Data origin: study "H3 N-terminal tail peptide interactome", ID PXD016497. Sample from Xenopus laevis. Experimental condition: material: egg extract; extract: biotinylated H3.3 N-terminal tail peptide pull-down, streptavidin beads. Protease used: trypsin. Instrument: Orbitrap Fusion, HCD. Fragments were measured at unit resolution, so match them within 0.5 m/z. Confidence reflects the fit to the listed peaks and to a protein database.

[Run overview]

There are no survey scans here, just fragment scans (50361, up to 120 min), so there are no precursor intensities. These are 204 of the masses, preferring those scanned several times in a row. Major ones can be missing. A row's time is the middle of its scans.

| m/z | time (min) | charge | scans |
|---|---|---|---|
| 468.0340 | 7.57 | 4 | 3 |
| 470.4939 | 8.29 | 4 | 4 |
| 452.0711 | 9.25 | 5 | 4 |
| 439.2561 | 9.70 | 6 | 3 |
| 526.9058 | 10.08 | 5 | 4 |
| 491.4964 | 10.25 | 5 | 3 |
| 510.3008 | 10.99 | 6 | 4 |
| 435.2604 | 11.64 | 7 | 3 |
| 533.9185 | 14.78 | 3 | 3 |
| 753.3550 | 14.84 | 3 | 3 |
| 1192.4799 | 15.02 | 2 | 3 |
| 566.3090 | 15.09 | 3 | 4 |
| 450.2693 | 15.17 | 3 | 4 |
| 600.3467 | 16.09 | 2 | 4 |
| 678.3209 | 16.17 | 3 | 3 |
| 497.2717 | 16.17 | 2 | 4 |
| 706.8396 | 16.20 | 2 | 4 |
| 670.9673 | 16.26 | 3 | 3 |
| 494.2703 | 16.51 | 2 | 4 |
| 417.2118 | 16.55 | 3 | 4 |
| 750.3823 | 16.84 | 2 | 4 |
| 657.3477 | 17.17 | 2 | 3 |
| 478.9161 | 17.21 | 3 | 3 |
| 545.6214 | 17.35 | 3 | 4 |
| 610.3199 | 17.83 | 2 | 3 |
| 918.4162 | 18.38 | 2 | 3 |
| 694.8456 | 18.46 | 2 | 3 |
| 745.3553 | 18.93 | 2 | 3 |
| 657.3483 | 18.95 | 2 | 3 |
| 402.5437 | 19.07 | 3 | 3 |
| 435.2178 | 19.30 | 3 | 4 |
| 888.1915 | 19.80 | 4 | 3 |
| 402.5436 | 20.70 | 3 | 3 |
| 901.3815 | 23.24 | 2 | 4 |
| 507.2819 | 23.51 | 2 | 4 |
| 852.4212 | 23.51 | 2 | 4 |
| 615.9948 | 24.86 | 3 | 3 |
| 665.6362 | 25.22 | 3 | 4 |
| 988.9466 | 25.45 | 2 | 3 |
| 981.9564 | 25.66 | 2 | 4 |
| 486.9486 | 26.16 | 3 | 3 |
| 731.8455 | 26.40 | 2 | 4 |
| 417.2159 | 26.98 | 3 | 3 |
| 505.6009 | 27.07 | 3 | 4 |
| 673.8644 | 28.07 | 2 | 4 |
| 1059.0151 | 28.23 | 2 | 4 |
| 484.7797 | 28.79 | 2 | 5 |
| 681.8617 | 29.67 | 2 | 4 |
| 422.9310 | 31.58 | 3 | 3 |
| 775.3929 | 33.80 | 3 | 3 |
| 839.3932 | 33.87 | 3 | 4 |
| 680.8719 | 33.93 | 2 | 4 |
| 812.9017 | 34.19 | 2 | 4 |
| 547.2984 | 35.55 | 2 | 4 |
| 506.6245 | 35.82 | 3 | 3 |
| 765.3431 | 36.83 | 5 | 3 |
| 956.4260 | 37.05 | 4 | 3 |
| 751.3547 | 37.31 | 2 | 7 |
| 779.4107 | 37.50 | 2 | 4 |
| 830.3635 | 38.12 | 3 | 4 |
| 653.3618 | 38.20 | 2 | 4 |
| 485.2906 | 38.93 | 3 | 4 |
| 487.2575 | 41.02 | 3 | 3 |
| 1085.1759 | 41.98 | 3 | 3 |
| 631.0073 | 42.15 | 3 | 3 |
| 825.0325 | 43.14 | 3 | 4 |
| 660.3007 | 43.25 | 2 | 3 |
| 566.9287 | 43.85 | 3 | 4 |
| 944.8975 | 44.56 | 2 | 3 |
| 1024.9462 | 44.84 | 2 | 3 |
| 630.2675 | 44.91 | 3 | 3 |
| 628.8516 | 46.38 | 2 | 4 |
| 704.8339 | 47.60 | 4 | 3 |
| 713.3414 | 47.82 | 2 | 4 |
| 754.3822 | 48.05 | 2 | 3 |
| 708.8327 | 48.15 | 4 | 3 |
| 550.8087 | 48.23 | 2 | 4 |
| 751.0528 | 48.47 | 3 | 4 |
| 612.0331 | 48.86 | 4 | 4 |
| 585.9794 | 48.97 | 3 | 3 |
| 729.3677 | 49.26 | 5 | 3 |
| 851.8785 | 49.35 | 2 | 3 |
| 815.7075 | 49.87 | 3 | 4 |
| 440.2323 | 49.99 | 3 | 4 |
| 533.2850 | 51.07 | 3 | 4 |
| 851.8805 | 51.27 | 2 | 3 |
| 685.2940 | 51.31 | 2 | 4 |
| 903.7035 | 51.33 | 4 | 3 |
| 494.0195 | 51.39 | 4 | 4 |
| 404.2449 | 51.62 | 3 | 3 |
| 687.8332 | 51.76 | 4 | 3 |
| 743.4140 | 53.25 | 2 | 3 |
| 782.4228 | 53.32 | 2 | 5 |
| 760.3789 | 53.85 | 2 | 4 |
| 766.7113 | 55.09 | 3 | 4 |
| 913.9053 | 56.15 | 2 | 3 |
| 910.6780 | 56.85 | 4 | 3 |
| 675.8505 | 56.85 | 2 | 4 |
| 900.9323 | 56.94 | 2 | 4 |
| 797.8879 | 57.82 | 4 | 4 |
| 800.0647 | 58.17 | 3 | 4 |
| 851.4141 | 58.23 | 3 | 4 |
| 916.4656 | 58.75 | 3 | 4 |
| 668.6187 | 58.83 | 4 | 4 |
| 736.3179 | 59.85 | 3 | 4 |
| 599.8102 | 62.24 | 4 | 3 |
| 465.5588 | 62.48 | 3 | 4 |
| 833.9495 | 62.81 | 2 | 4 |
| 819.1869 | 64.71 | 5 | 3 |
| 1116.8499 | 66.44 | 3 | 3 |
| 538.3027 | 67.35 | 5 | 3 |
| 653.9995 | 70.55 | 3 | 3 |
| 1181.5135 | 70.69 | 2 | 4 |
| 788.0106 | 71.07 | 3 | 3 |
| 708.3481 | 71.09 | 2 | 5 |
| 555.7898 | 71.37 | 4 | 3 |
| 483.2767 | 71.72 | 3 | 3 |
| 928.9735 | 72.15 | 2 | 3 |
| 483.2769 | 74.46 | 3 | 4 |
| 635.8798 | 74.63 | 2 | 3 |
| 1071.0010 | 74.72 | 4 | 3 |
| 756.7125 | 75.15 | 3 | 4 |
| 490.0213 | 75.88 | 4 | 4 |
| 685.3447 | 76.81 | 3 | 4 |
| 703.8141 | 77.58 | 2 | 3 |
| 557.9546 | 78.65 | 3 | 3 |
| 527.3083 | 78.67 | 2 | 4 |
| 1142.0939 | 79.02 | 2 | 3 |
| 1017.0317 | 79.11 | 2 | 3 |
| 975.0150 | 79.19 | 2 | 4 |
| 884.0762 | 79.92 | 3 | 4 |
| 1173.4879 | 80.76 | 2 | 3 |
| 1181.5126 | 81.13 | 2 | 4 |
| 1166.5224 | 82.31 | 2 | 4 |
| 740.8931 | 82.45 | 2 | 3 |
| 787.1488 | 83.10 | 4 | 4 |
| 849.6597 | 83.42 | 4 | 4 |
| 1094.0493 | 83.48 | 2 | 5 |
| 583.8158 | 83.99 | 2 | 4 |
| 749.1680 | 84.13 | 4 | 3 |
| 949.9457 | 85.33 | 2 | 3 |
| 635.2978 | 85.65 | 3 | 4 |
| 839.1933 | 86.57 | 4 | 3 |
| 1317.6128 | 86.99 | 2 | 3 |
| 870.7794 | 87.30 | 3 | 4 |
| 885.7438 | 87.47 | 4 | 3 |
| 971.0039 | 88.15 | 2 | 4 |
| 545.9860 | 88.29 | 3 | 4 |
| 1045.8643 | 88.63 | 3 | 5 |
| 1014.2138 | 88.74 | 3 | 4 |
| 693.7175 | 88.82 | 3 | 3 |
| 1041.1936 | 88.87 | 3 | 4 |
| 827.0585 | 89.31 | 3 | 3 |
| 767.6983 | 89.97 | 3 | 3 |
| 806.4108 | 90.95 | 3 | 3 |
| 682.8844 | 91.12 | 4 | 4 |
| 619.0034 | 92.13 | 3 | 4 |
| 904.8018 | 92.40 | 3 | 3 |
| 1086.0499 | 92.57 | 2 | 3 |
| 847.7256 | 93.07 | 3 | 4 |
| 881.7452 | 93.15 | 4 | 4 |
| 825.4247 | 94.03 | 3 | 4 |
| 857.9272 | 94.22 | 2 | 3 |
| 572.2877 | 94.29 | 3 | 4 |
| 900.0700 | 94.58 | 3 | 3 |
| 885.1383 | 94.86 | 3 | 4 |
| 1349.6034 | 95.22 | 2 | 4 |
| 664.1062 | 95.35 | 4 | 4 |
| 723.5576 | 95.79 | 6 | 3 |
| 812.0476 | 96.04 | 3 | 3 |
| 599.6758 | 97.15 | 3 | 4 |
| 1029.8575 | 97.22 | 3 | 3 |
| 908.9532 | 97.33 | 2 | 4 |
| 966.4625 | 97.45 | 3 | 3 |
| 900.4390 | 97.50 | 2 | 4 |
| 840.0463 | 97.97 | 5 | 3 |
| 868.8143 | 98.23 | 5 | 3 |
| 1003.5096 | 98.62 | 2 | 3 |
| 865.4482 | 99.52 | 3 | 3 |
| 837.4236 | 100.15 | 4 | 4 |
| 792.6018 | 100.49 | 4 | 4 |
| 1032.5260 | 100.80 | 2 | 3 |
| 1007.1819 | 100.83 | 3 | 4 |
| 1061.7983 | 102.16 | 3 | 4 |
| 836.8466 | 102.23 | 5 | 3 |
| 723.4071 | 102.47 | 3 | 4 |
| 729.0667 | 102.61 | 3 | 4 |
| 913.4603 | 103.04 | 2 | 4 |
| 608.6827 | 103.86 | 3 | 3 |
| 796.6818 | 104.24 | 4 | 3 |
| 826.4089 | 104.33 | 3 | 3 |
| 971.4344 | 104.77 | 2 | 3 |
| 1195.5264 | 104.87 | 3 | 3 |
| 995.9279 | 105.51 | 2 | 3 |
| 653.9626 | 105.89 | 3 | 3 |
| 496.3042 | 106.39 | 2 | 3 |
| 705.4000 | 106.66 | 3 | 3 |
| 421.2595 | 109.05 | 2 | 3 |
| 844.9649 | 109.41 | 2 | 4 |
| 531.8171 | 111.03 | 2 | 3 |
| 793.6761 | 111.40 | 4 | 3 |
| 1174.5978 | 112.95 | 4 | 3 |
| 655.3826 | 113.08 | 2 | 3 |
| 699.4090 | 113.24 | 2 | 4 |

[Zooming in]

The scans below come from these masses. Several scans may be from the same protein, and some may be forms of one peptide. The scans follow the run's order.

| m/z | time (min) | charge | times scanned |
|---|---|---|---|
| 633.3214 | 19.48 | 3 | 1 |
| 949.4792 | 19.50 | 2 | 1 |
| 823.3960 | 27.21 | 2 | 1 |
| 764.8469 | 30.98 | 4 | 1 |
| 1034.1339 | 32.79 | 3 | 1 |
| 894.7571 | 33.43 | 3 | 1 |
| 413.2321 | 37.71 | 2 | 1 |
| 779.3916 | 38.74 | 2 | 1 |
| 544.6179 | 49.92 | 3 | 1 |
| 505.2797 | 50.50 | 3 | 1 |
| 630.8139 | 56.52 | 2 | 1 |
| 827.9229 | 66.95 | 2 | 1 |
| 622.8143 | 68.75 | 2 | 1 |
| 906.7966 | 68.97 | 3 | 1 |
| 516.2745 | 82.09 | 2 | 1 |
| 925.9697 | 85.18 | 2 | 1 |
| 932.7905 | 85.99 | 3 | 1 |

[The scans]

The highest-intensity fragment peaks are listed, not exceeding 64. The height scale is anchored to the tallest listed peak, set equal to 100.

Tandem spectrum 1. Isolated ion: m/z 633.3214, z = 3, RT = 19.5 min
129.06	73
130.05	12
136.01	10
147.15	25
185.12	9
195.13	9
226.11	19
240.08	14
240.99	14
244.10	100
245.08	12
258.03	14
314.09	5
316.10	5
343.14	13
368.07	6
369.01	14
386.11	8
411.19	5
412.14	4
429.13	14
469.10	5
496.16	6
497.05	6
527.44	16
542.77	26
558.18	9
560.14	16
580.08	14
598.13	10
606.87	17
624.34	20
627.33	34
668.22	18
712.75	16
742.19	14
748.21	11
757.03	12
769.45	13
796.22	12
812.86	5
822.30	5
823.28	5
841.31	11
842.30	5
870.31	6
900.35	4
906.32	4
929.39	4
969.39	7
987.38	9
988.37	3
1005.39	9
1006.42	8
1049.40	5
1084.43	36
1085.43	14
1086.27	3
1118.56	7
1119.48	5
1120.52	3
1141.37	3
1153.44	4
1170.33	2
Matched peaks:
- 147.15: y_1 +K
- 244.10: y_2 +P
- 343.14: y_3 +V
- 527.44: y_5 +AI
- 900.35: y_8 +EDE
- 987.38: y_9 +S
- 1084.43: y_10 +P
- 542.77: y_10++
- 606.87: y_11++ +K
- 757.03: y_14++ +QTA
- 258.03: b_2 +QE
- 386.11: b_3 +Q
- 129.06: y_1-H2O
- 226.11: y_2-H2O
- 969.39: y_9-H2O
- 240.08: b_2-H2O
- 240.99: b_2-NH3
- 368.07: b_3-H2O
- 369.01: b_3-NH3
- 496.16: b_4-H2O
- 668.22: b_6-H2O
- 712.75: b_13-H2O++
- 769.45: b_14-H2O++
- 627.33: precursor-H2O+++
- 988.37: y_9 isotope
- 1085.43: y_10 isotope
Call: QEQQTAKPSEDEAIVPK
Probability: 99%
Source protein: Transforming acidic coiled-coil-containing protein 3 (tacc3, Q9PTG8)

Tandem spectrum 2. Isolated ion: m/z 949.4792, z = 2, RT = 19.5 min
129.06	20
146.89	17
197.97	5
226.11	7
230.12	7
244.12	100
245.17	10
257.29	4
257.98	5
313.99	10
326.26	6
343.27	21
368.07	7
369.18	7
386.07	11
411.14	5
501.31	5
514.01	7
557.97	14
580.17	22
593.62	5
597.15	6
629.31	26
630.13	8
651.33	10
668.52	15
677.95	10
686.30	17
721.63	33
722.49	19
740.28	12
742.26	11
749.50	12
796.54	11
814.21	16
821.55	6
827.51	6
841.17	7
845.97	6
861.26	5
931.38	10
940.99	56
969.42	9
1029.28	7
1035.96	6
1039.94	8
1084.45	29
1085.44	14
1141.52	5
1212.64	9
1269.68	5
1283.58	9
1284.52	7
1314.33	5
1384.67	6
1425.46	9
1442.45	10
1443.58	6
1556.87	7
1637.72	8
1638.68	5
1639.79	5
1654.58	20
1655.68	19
The same neutral mass as scan 1, in a different charge state and at about the same time. Shared peaks include scan 1's b_2, b_3, y_1, y_2, y_3 and y_10.
Matched peaks:
- 146.89: y_1 +K
- 244.12: y_2 +P
- 343.27: y_3 +V
- 1084.45: y_10
- 1212.64: y_11 +K
- 1283.58: y_12 +A
- 1384.67: y_13 +T
- 257.98: b_2 +QE
- 386.07: b_3 +Q
- 514.01: b_4 +Q
- 686.30: b_6 +TA
- 814.21: b_7 +K
- 1442.45: b_13
- 721.63: b_13++
- 1654.58: b_15 +IV
- 129.06: y_1-H2O
- 226.11: y_2-H2O
- 326.26: y_3-NH3
- 969.42: y_9-H2O
- 368.07: b_3-H2O
- 369.18: b_3-NH3
- 597.15: b_5-H2O
- 1425.46: b_13-NH3
- 1637.72: b_15-NH3
- 230.12: a_2
- 1085.44: y_10 isotope
- 1284.52: y_12 isotope
- 1443.58: b_13 isotope
- 1638.68: b_15-NH3 isotope
- 1655.68: b_15 isotope
Call: QEQQTAKPSEDEAIVPK
Probability: 99%
Source protein: Transforming acidic coiled-coil-containing protein 3 (tacc3, Q9PTG8)

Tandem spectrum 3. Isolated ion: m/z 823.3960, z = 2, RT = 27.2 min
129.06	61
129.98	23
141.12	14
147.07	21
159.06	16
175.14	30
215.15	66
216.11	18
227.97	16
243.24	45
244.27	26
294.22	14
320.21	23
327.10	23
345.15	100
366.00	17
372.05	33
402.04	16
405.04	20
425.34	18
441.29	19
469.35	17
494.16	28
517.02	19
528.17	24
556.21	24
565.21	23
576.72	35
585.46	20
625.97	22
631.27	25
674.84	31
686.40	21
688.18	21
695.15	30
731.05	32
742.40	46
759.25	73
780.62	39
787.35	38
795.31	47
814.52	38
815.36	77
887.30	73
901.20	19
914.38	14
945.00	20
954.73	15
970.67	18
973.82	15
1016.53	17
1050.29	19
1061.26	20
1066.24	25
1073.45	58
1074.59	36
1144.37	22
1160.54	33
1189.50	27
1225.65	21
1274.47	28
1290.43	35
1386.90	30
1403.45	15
Matched peaks:
- 147.07: y_1 +K
- 345.15: y_3 +PT
- 517.02: y_5 +TA
- 631.27: y_6 +N
- 1073.45: y_9 +WQQ
- 1160.54: y_10 +S
- 1274.47: y_11 +N
- 1403.45: y_12 +E
- 243.24: b_2 +LE
- 372.05: b_3 +E
- 129.06: y_1-H2O
- 327.10: y_3-H2O
- 556.21: b_5-NH3
- 215.15: a_2
- 759.25: y_7 or b_6
- 887.30: y_8 or b_7
- 814.52: precursor-H2O++
- 159.06: imm W
- 1074.59: y_9 isotope
Call: LEENSWQQNTAPTK
Probability: 99%
Source protein: Disks large-associated protein 5 isoform X1 (dlgap5.S, A0A8J0TQ27)

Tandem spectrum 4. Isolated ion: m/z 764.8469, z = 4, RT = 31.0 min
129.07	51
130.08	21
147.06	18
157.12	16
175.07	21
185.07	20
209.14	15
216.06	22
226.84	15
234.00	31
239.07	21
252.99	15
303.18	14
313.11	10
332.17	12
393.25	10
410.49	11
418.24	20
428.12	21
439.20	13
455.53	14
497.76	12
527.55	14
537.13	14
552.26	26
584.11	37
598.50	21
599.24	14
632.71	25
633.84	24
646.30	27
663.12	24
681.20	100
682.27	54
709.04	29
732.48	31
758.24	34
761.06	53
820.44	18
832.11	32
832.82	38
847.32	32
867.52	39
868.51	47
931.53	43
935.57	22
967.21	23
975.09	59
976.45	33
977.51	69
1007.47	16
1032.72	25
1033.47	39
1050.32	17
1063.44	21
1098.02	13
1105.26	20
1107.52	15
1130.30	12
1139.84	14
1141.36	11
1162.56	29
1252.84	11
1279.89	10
Matched peaks:
- 147.06: y_1 +K
- 234.00: y_2 +S
- 418.24: y_4 +AL
- 732.48: y_7 +QSV
- 847.32: y_8 +D
- 976.45: y_9 +E
- 832.11: y_15++
- 867.52: y_16++ +A
- 931.53: y_18++ +GA
- 975.09: y_19++ +S
- 1032.72: y_20++ +D
- 1139.84: y_22++ +SQ
- 935.57: y_27+++
- 252.99: b_2 +DH
- 439.20: b_4 +GE
- 552.26: b_5 +I
- 681.20: b_6 +E
- 598.50: b_11++
- 129.07: y_1-H2O
- 216.06: y_2-H2O
- 663.12: b_6-H2O
- 682.27: b_6 isotope
Call: DHGEIEPSQDSGAAEDRSQAEDQSVALSK
Probability: 99%
Source protein: Transforming acidic coiled-coil-containing protein 3 (tacc3, Q9PTG8)

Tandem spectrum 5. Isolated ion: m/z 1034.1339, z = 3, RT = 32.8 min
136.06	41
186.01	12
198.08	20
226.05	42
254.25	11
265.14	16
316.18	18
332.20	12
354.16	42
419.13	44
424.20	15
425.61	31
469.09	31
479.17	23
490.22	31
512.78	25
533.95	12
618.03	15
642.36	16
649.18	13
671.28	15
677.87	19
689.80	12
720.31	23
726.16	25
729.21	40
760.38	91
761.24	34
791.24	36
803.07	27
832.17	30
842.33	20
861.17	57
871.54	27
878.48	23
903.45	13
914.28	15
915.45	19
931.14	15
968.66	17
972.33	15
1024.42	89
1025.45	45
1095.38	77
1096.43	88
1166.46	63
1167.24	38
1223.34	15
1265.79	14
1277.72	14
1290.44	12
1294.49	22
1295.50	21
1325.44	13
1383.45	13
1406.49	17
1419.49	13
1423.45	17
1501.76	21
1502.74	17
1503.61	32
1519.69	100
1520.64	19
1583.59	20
Matched peaks:
- 332.20: y_3 +GQK
- 419.13: y_4 +S
- 490.22: y_5 +A
- 861.17: y_8 +DQQ
- 1024.42: y_9 +Y
- 512.78: y_9++
- 1095.38: y_10 +A
- 1166.46: y_11 +A
- 1294.49: y_12 +Q
- 1519.69: y_14 +PQ
- 760.38: y_14++
- 842.33: y_15++ +Y
- 316.18: b_4
- 1290.44: b_14
- 791.24: b_16++ +QY
- 469.09: b_6-NH3
- 914.28: b_10-NH3
- 136.06: imm Y
- 1025.45: y_9 isotope
- 1295.50: y_12 isotope
- 1520.64: y_14 isotope
Call: GGNSGISETQSSGQQYPQQAAYDQQASGQK
Probability: 99%
Source protein: TATA-box binding protein associated factor 15 S homeolog isoform X1 (taf15.S, A0A1L8H831)

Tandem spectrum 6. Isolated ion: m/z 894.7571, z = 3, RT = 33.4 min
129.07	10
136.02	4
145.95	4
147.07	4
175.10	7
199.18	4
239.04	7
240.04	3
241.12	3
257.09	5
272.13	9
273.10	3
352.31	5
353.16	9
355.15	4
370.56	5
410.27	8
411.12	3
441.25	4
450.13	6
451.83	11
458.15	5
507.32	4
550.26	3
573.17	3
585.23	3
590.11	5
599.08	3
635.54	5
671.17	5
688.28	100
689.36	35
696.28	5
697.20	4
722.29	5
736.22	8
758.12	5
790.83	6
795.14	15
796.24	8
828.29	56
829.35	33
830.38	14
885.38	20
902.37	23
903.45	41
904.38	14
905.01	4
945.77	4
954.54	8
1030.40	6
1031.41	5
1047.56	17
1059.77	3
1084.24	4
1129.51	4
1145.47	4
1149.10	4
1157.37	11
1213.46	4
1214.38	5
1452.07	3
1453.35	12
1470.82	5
Matched peaks:
- 175.10: y_1 +R
- 272.13: y_2 +P
- 585.23: y_5 +GQK
- 902.37: y_8 +PGY
- 451.83: y_8++
- 1030.40: y_9 +Q
- 1145.47: y_10 +D
- 790.83: y_14++
- 903.45: y_16++ +PQ
- 1157.37: y_21++
- 257.09: b_2 +QQ
- 129.07: b_2++
- 590.11: b_5 +LGY
- 688.28: b_13++
- 885.38: y_8-NH3
- 239.04: b_2-H2O
- 353.16: b_3-NH3
- 136.02: imm Y
Call: QQLGYGETPQQGSYDQPGYGQKPR
Probability: 90%
Source protein: a variant or close relative of TATA-box binding protein associated factor 15 S homeolog isoform X1 (taf15.S, A0A1L8H831)

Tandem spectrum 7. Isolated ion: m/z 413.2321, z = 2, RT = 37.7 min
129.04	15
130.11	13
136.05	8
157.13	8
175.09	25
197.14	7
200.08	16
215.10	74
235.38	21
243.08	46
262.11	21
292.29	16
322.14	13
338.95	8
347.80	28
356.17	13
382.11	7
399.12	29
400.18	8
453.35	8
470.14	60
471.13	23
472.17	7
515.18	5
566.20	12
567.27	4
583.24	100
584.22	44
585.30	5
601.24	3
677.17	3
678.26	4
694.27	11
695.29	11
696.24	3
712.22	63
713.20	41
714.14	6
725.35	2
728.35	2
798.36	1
Matched peaks:
- 175.09: y_1 +R
- 470.14: y_4 +PPT
- 356.17: b_3 +QLN
- 453.35: b_4 +P
- 157.13: y_1-H2O
- 566.20: y_5-H2O
- 338.95: b_3-NH3
- 471.13: y_4 isotope
Call: QLNPPTR
Probability: 40%
Runners-up: ELLGHTR, probability 25%; something else, probability 35%
The fragments do not clearly separate these candidates.

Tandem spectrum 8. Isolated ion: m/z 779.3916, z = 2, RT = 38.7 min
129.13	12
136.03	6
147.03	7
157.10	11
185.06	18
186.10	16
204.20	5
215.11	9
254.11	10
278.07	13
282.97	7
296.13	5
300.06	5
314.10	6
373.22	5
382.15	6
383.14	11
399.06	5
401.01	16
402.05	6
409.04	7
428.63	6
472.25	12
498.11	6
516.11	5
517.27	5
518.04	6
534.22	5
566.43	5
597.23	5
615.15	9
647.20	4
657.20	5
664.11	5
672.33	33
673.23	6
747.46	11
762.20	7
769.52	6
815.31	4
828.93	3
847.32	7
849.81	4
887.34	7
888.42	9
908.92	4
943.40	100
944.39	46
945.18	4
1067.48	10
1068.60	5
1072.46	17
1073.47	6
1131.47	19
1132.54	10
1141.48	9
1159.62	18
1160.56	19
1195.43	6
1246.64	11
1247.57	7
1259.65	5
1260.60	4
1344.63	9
Matched peaks:
- 517.27: y_4
- 747.46: y_6 +TE
- 943.40: y_8 +PV
- 472.25: y_8++
- 1072.46: y_9 +E
- 1159.62: y_10 +S
- 1246.64: y_11 +S
- 672.33: y_12++ +P
- 215.11: b_2 +VD
- 399.06: b_4 +PS
- 615.15: b_6 +SE
- 157.10: y_1-H2O
- 382.15: b_4-NH3
- 597.23: b_6-H2O
- 944.39: y_8 isotope
- 1073.47: y_9 isotope
- 1247.57: y_11 isotope
Call: VDPSSEPVTETIQR
Probability: 99%
Source protein: Tripartite motif containing 28 L homeolog isoform X1 (trim28.L, A0A1L8FMQ6)

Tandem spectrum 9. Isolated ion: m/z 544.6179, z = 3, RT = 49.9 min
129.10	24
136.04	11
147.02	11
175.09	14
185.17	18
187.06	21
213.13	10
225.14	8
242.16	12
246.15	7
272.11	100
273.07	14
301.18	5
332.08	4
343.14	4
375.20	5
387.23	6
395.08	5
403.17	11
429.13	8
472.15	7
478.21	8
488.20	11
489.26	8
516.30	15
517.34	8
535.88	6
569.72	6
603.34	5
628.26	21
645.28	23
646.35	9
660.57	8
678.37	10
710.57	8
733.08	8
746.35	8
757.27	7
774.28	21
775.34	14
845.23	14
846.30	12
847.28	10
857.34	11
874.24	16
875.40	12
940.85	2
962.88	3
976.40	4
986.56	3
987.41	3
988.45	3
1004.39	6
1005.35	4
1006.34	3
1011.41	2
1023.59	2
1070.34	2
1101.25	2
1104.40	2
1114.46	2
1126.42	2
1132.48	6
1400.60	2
Matched peaks:
- 175.09: y_1 +R
- 272.11: y_2 +P
- 387.23: y_3 +D
- 628.26: y_5 +QL
- 757.27: y_6 +E
- 403.17: b_3 +RFV
- 516.30: b_4 +L
- 645.28: b_5 +E
- 774.28: b_6 +E
- 1004.39: b_8 +TE
- 1132.48: b_9 +Q
- 857.34: b_7-H2O
- 1114.46: b_9-H2O
- 129.10: a_1
- 375.20: a_3
- 488.20: a_4
- 646.35: b_5 isotope
- 775.34: b_6 isotope
- 1005.35: b_8 isotope
Call: RFVLEETEQLDPR
Probability: 99%
Source protein: Pre-mRNA-splicing factor 38A (prpf38a, Q4FZQ6)

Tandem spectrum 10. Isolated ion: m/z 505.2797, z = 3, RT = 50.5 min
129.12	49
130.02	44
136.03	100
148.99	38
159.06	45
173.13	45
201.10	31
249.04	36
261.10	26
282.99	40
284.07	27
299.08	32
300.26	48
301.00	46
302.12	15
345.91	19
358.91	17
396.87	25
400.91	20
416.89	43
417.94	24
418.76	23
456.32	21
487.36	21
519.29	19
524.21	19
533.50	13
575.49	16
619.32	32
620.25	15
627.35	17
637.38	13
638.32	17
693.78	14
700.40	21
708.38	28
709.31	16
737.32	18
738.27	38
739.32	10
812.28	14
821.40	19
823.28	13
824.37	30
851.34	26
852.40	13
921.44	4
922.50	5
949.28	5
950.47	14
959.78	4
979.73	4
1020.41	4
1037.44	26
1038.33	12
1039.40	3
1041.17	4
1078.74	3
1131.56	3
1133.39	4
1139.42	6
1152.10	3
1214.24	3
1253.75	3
Matched peaks:
- 261.10: y_2 +NK
- 738.27: y_6
- 851.34: y_7 +L
- 950.47: y_8 +V
- 1037.44: y_9 +S
- 519.29: y_9++
- 619.32: y_11++ +SL
- 1253.75: b_11
- 627.35: b_11++
- 129.12: y_1-H2O
- 1020.41: y_9-NH3
- 921.44: b_8-H2O
- 249.04: a_2
- 575.49: y_10++ or y_5
- 136.03: imm Y
- 739.32: y_6 isotope
- 852.40: y_7 isotope
- 1038.33: y_9 isotope
Call: LYSLSVLYKGENK
Probability: 99%
Source protein: Synaptobrevin homolog YKT6-A (ykt6-a, Q6DDU7) (or a close relative)

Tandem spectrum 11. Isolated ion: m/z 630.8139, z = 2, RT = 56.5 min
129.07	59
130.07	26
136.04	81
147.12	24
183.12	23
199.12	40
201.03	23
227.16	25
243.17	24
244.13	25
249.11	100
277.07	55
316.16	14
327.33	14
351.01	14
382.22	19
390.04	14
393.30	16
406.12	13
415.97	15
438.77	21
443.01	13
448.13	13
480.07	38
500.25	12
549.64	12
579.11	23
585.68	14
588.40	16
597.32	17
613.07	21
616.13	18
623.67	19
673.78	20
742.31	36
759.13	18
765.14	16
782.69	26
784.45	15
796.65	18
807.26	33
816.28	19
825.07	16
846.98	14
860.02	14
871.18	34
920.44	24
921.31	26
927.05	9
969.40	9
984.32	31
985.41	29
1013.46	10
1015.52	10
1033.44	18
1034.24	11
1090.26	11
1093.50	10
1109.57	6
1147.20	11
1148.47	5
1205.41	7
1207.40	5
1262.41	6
Matched peaks:
- 147.12: y_1 +K
- 351.01: y_3 +M[Oxidation]G
- 480.07: y_4 +E
- 579.11: y_5 +V
- 742.31: y_6 +Y
- 871.18: y_7 +E
- 984.32: y_8 +L
- 277.07: b_2 +LY
- 390.04: b_3 +L
- 129.07: y_1-H2O
- 249.11: a_2
- 136.04: imm Y
Call: LYLEYVEM[Oxidation]GK
Probability: 99%
Source protein: Transforming acidic coiled-coil-containing protein 3 (tacc3, Q9PTG8)

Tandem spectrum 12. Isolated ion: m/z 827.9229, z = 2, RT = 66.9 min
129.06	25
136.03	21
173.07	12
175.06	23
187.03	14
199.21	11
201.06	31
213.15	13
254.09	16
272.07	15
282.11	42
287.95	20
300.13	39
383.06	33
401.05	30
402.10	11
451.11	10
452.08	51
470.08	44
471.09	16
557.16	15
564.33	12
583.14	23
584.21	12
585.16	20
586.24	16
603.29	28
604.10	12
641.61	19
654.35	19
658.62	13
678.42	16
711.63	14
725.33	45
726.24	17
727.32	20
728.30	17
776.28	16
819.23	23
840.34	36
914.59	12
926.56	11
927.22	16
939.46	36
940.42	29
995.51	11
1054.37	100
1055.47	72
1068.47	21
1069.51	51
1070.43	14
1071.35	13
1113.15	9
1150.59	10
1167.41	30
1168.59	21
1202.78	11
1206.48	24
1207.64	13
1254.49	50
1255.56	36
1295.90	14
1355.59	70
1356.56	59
Matched peaks:
- 175.06: y_1 +R
- 287.95: y_2 +L
- 654.35: y_5 +TQH
- 725.33: y_6 +A
- 840.34: y_7 +D
- 939.46: y_8 +V
- 1054.37: y_9 +D
- 1167.41: y_10 +I
- 1254.49: y_11 +S
- 1355.59: y_12 +T
- 678.42: y_12++
- 201.06: b_2 +[Acetyl]-AS
- 300.13: b_3 +V
- 401.05: b_4 +T
- 1150.59: y_10-NH3
- 282.11: b_3-H2O
- 383.06: b_4-H2O
- 583.14: b_6-H2O
- 173.07: a_2
- 272.07: a_3
- 470.08: b_5-H2O or y_8++
- 402.10: b_4 isotope
- 726.24: y_6 isotope
- 1055.47: y_9 isotope
- 1168.59: y_10 isotope
- 1255.56: y_11 isotope
- 1356.56: y_12 isotope
Call: [Acetyl]-ASVTSIDVDATQHLR
Probability: 99%
Source protein: Enhancer of mRNA-decapping protein 4 (edc4, Q7ZXT3)

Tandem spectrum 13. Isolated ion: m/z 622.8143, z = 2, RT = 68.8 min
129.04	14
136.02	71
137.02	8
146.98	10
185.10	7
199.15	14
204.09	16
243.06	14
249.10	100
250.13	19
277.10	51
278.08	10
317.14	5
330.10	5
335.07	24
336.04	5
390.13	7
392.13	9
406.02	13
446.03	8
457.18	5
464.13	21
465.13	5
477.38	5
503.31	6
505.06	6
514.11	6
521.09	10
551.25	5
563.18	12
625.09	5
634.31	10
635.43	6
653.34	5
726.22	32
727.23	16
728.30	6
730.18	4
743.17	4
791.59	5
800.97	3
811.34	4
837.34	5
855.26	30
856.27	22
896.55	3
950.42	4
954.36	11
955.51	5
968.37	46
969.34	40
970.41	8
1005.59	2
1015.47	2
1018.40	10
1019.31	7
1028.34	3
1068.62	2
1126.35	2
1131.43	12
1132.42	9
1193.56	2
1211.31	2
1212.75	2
Relative to scan 11, the neutral mass is about 16.00 Da lighter. Recurring here: that scan's b_2, b_3 and y_1. Shifted by that mass: that scan's y_3 to 335.07, y_4 to 464.13, y_5 to 563.18, y_6 to 726.22, y_7 to 855.26.
Matched peaks:
- 146.98: y_1 +K
- 204.09: y_2 +G
- 335.07: y_3 +M
- 464.13: y_4 +E
- 563.18: y_5 +V
- 726.22: y_6 +Y
- 855.26: y_7 +E
- 968.37: y_8 +L
- 1131.43: y_9 +Y
- 277.10: b_2 +LY
- 390.13: b_3 +L
- 129.04: y_1-H2O
- 317.14: y_3-H2O
- 446.03: y_4-H2O
- 837.34: y_7-H2O
- 950.42: y_8-H2O
- 249.10: a_2
- 136.02: imm Y
- 465.13: y_4 isotope
- 727.23: y_6 isotope
- 1132.42: y_9 isotope
Call: LYLEYVEMGK
Probability: 99%
Source protein: Transforming acidic coiled-coil-containing protein 3 (tacc3, Q9PTG8)

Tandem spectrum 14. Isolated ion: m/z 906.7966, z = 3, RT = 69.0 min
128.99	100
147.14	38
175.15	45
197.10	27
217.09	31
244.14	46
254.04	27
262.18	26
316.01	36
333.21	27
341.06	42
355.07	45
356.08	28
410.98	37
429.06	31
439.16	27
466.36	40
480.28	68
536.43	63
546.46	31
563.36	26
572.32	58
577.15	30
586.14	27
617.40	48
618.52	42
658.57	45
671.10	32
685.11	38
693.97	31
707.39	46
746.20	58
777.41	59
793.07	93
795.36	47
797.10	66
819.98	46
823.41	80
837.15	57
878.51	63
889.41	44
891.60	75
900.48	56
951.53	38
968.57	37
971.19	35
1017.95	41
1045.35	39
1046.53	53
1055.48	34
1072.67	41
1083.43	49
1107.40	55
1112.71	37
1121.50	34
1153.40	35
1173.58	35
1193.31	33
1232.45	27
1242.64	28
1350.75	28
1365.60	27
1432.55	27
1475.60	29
Matched peaks:
- 175.15: y_1 +R
- 617.40: y_5
- 1045.35: y_9
- 1173.58: y_10 +Q
- 1475.60: y_13 +GNM
- 823.41: y_15++ +AV
- 217.09: b_2 +SE
- 316.01: b_3 +V
- 355.07: b_6++ +QHQ
- 480.28: b_8++ +LH
- 1072.67: b_9 +I
- 572.32: b_10++ +A
- 1242.64: b_11 +V
- 707.39: b_13++ +GN
- 837.15: b_15++ +MQ
- 563.36: b_5-H2O or b_10-H2O++
- 900.48: precursor-H2O+++
Call: SEVQHQLHIAVGNMQDSILSQVQR via the M+1 peak
Probability: 98%
Source protein: Enhancer of mRNA-decapping protein 4 (edc4, Q7ZXT3)

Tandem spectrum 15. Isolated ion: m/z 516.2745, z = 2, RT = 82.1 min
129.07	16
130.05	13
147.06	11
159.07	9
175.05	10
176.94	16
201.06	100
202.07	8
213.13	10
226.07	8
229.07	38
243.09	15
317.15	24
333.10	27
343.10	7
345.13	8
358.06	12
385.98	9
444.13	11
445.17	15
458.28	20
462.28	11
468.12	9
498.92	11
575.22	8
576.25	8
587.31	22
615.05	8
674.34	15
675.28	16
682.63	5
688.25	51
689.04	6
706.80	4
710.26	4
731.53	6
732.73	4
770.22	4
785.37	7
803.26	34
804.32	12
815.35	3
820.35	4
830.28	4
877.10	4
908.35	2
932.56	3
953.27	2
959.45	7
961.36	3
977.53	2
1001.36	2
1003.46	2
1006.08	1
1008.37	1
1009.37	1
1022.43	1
Matched peaks:
- 147.06: y_1 +K
- 333.10: y_2 +W
- 462.28: y_3 +E
- 575.22: y_4 +L
- 674.34: y_5 +V
- 803.26: y_6 +E
- 229.07: b_2 +DL
- 358.06: b_3 +E
- 129.07: y_1-H2O
- 444.13: y_3-H2O
- 445.17: y_3-NH3
- 785.37: y_6-H2O
- 201.06: a_2
- 159.07: imm W
- 804.32: y_6 isotope
Call: DLEVLEWK
Probability: 99%
Source protein: Transforming acidic coiled-coil-containing protein 3 (tacc3, Q9PTG8)

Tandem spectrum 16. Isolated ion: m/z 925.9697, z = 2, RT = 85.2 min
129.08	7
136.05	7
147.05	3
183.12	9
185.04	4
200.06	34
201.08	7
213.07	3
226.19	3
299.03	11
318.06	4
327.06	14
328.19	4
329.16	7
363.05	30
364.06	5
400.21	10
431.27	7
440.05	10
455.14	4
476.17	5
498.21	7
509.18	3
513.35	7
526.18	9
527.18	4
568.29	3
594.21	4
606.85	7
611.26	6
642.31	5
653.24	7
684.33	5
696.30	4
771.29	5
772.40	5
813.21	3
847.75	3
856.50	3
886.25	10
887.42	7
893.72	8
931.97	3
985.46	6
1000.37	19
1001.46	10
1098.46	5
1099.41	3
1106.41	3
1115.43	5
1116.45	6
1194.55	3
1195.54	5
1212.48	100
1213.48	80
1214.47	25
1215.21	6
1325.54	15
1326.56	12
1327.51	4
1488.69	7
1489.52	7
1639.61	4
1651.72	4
Matched peaks:
- 400.21: y_4
- 513.35: y_5 +I
- 642.31: y_6 +E
- 856.50: y_8 +TI
- 1000.37: y_10 +GS
- 1115.43: y_11 +D
- 1212.48: y_12 +P
- 606.85: y_12++
- 1325.54: y_13 +L
- 1488.69: y_14 +Y
- 1651.72: y_15 +Y
- 200.06: b_2 +AQ
- 363.05: b_3 +Y
- 526.18: b_4 +Y
- 1098.46: y_11-NH3
- 1194.55: y_12-H2O
- 1195.54: y_12-NH3
- 183.12: b_2-NH3
- 509.18: b_4-NH3
- 498.21: a_4
- 611.26: a_5
- 136.05: imm Y
- 364.06: b_3 isotope
- 527.18: b_4 isotope
- 1001.46: y_10 isotope
- 1099.41: y_11-NH3 isotope
- 1213.48: y_12 isotope
- 1326.56: y_13 isotope
- 1489.52: y_14 isotope
Call: AQYYLPDGSTIEIGPAR
Probability: 99%
Source protein: ARP1 actin related protein 1 homolog A L homeolog (actr1a.S, Q6DJH8)

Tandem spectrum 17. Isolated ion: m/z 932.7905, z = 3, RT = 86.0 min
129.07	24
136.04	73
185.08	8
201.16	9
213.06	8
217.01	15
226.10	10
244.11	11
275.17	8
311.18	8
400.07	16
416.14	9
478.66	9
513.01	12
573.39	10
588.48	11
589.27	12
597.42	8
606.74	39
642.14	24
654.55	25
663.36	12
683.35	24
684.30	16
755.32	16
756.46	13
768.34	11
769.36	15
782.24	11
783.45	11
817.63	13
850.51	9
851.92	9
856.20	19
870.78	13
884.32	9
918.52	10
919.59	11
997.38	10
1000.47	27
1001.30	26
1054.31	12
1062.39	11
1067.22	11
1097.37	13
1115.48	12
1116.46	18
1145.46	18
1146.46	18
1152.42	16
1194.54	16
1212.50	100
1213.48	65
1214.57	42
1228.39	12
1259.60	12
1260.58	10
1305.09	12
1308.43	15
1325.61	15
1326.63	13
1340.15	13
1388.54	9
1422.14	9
Relative to scan 16, the neutral mass is about 945.42 Da heavier. Shared peaks include scan 16's y_4, y_6, y_10, y_11, y_12, y_12++ and y_13. Moved by the same mass: scan 16's b_2 to 1145.46 (b_10 here), b_3 to 1308.43 (b_11 here).
Matched peaks:
- 400.07: y_4
- 642.14: y_6 +EI
- 755.32: y_7 +I
- 1000.47: y_10 +GST
- 1115.48: y_11 +D
- 1212.50: y_12 +P
- 606.74: y_12++
- 1325.61: y_13 +L
- 663.36: y_13++
- 1054.31: y_19++
- 1145.46: b_10
- 573.39: b_10++
- 1308.43: b_11 +Y
- 1194.54: y_12-H2O
- 918.52: b_16-H2O++
- 217.01: a_2
- 136.04: imm Y
- 1213.48: y_12 isotope
- 1326.63: y_13 isotope
Call: DETLETEKAQYYLPDGSTIEIGPAR
Probability: 98%
Source protein: ARP1 actin related protein 1 homolog A L homeolog (actr1a.S, Q6DJH8)

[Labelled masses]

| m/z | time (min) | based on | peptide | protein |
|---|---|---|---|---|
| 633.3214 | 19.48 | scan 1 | QEQQTAKPSEDEAIVPK | tacc3 |
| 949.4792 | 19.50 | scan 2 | QEQQTAKPSEDEAIVPK | tacc3 |
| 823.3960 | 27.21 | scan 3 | LEENSWQQNTAPTK | dlgap5.S |
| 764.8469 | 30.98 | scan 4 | DHGEIEPSQDSGAAEDRSQAEDQSVALSK | tacc3 |
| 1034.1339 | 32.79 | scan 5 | GGNSGISETQSSGQQYPQQAAYDQQASGQK | taf15.S |
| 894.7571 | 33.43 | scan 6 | QQLGYGETPQQGSYDQPGYGQKPR | a variant or close relative of taf15.S |
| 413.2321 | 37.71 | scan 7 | QLNPPTR (only a guess) | - |
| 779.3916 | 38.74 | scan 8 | VDPSSEPVTETIQR | trim28.L |
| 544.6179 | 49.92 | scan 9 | RFVLEETEQLDPR | prpf38a |
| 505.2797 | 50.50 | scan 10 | LYSLSVLYKGENK | ykt6-a (or a close relative) |
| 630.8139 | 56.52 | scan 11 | LYLEYVEM[Oxidation]GK | tacc3 |
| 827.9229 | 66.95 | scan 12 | [Acetyl]-ASVTSIDVDATQHLR | edc4 |
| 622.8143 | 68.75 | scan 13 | LYLEYVEMGK | tacc3 |
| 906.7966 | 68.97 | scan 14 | SEVQHQLHIAVGNMQDSILSQVQR via the M+1 peak | edc4 |
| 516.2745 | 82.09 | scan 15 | DLEVLEWK | tacc3 |
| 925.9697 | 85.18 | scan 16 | AQYYLPDGSTIEIGPAR | actr1a.S |
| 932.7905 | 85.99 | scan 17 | DETLETEKAQYYLPDGSTIEIGPAR | actr1a.S |

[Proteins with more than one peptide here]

- Scans 1, 2, 4, 11, 13 and 15: 4 peptides of Transforming acidic coiled-coil-containing protein 3 (tacc3, Q9PTG8). These scans cover residues 409-425, 492-520, 745-752 and 758-767 of its 931 residues.
- Scans 5 and 6: 2 peptides of TATA-box binding protein associated factor 15 S homeolog isoform X1 (taf15.S, A0A1L8H831) or of its close relatives.
- Scans 12 and 14: 2 peptides of Enhancer of mRNA-decapping protein 4 (edc4, Q7ZXT3). These scans cover residues 2-16 and 1188-1211 of its 1391 residues.
- Scans 16 and 17: 2 peptides of ARP1 actin related protein 1 homolog A L homeolog (actr1a.S, Q6DJH8). These scans cover residues 231-255 of its 376 residues.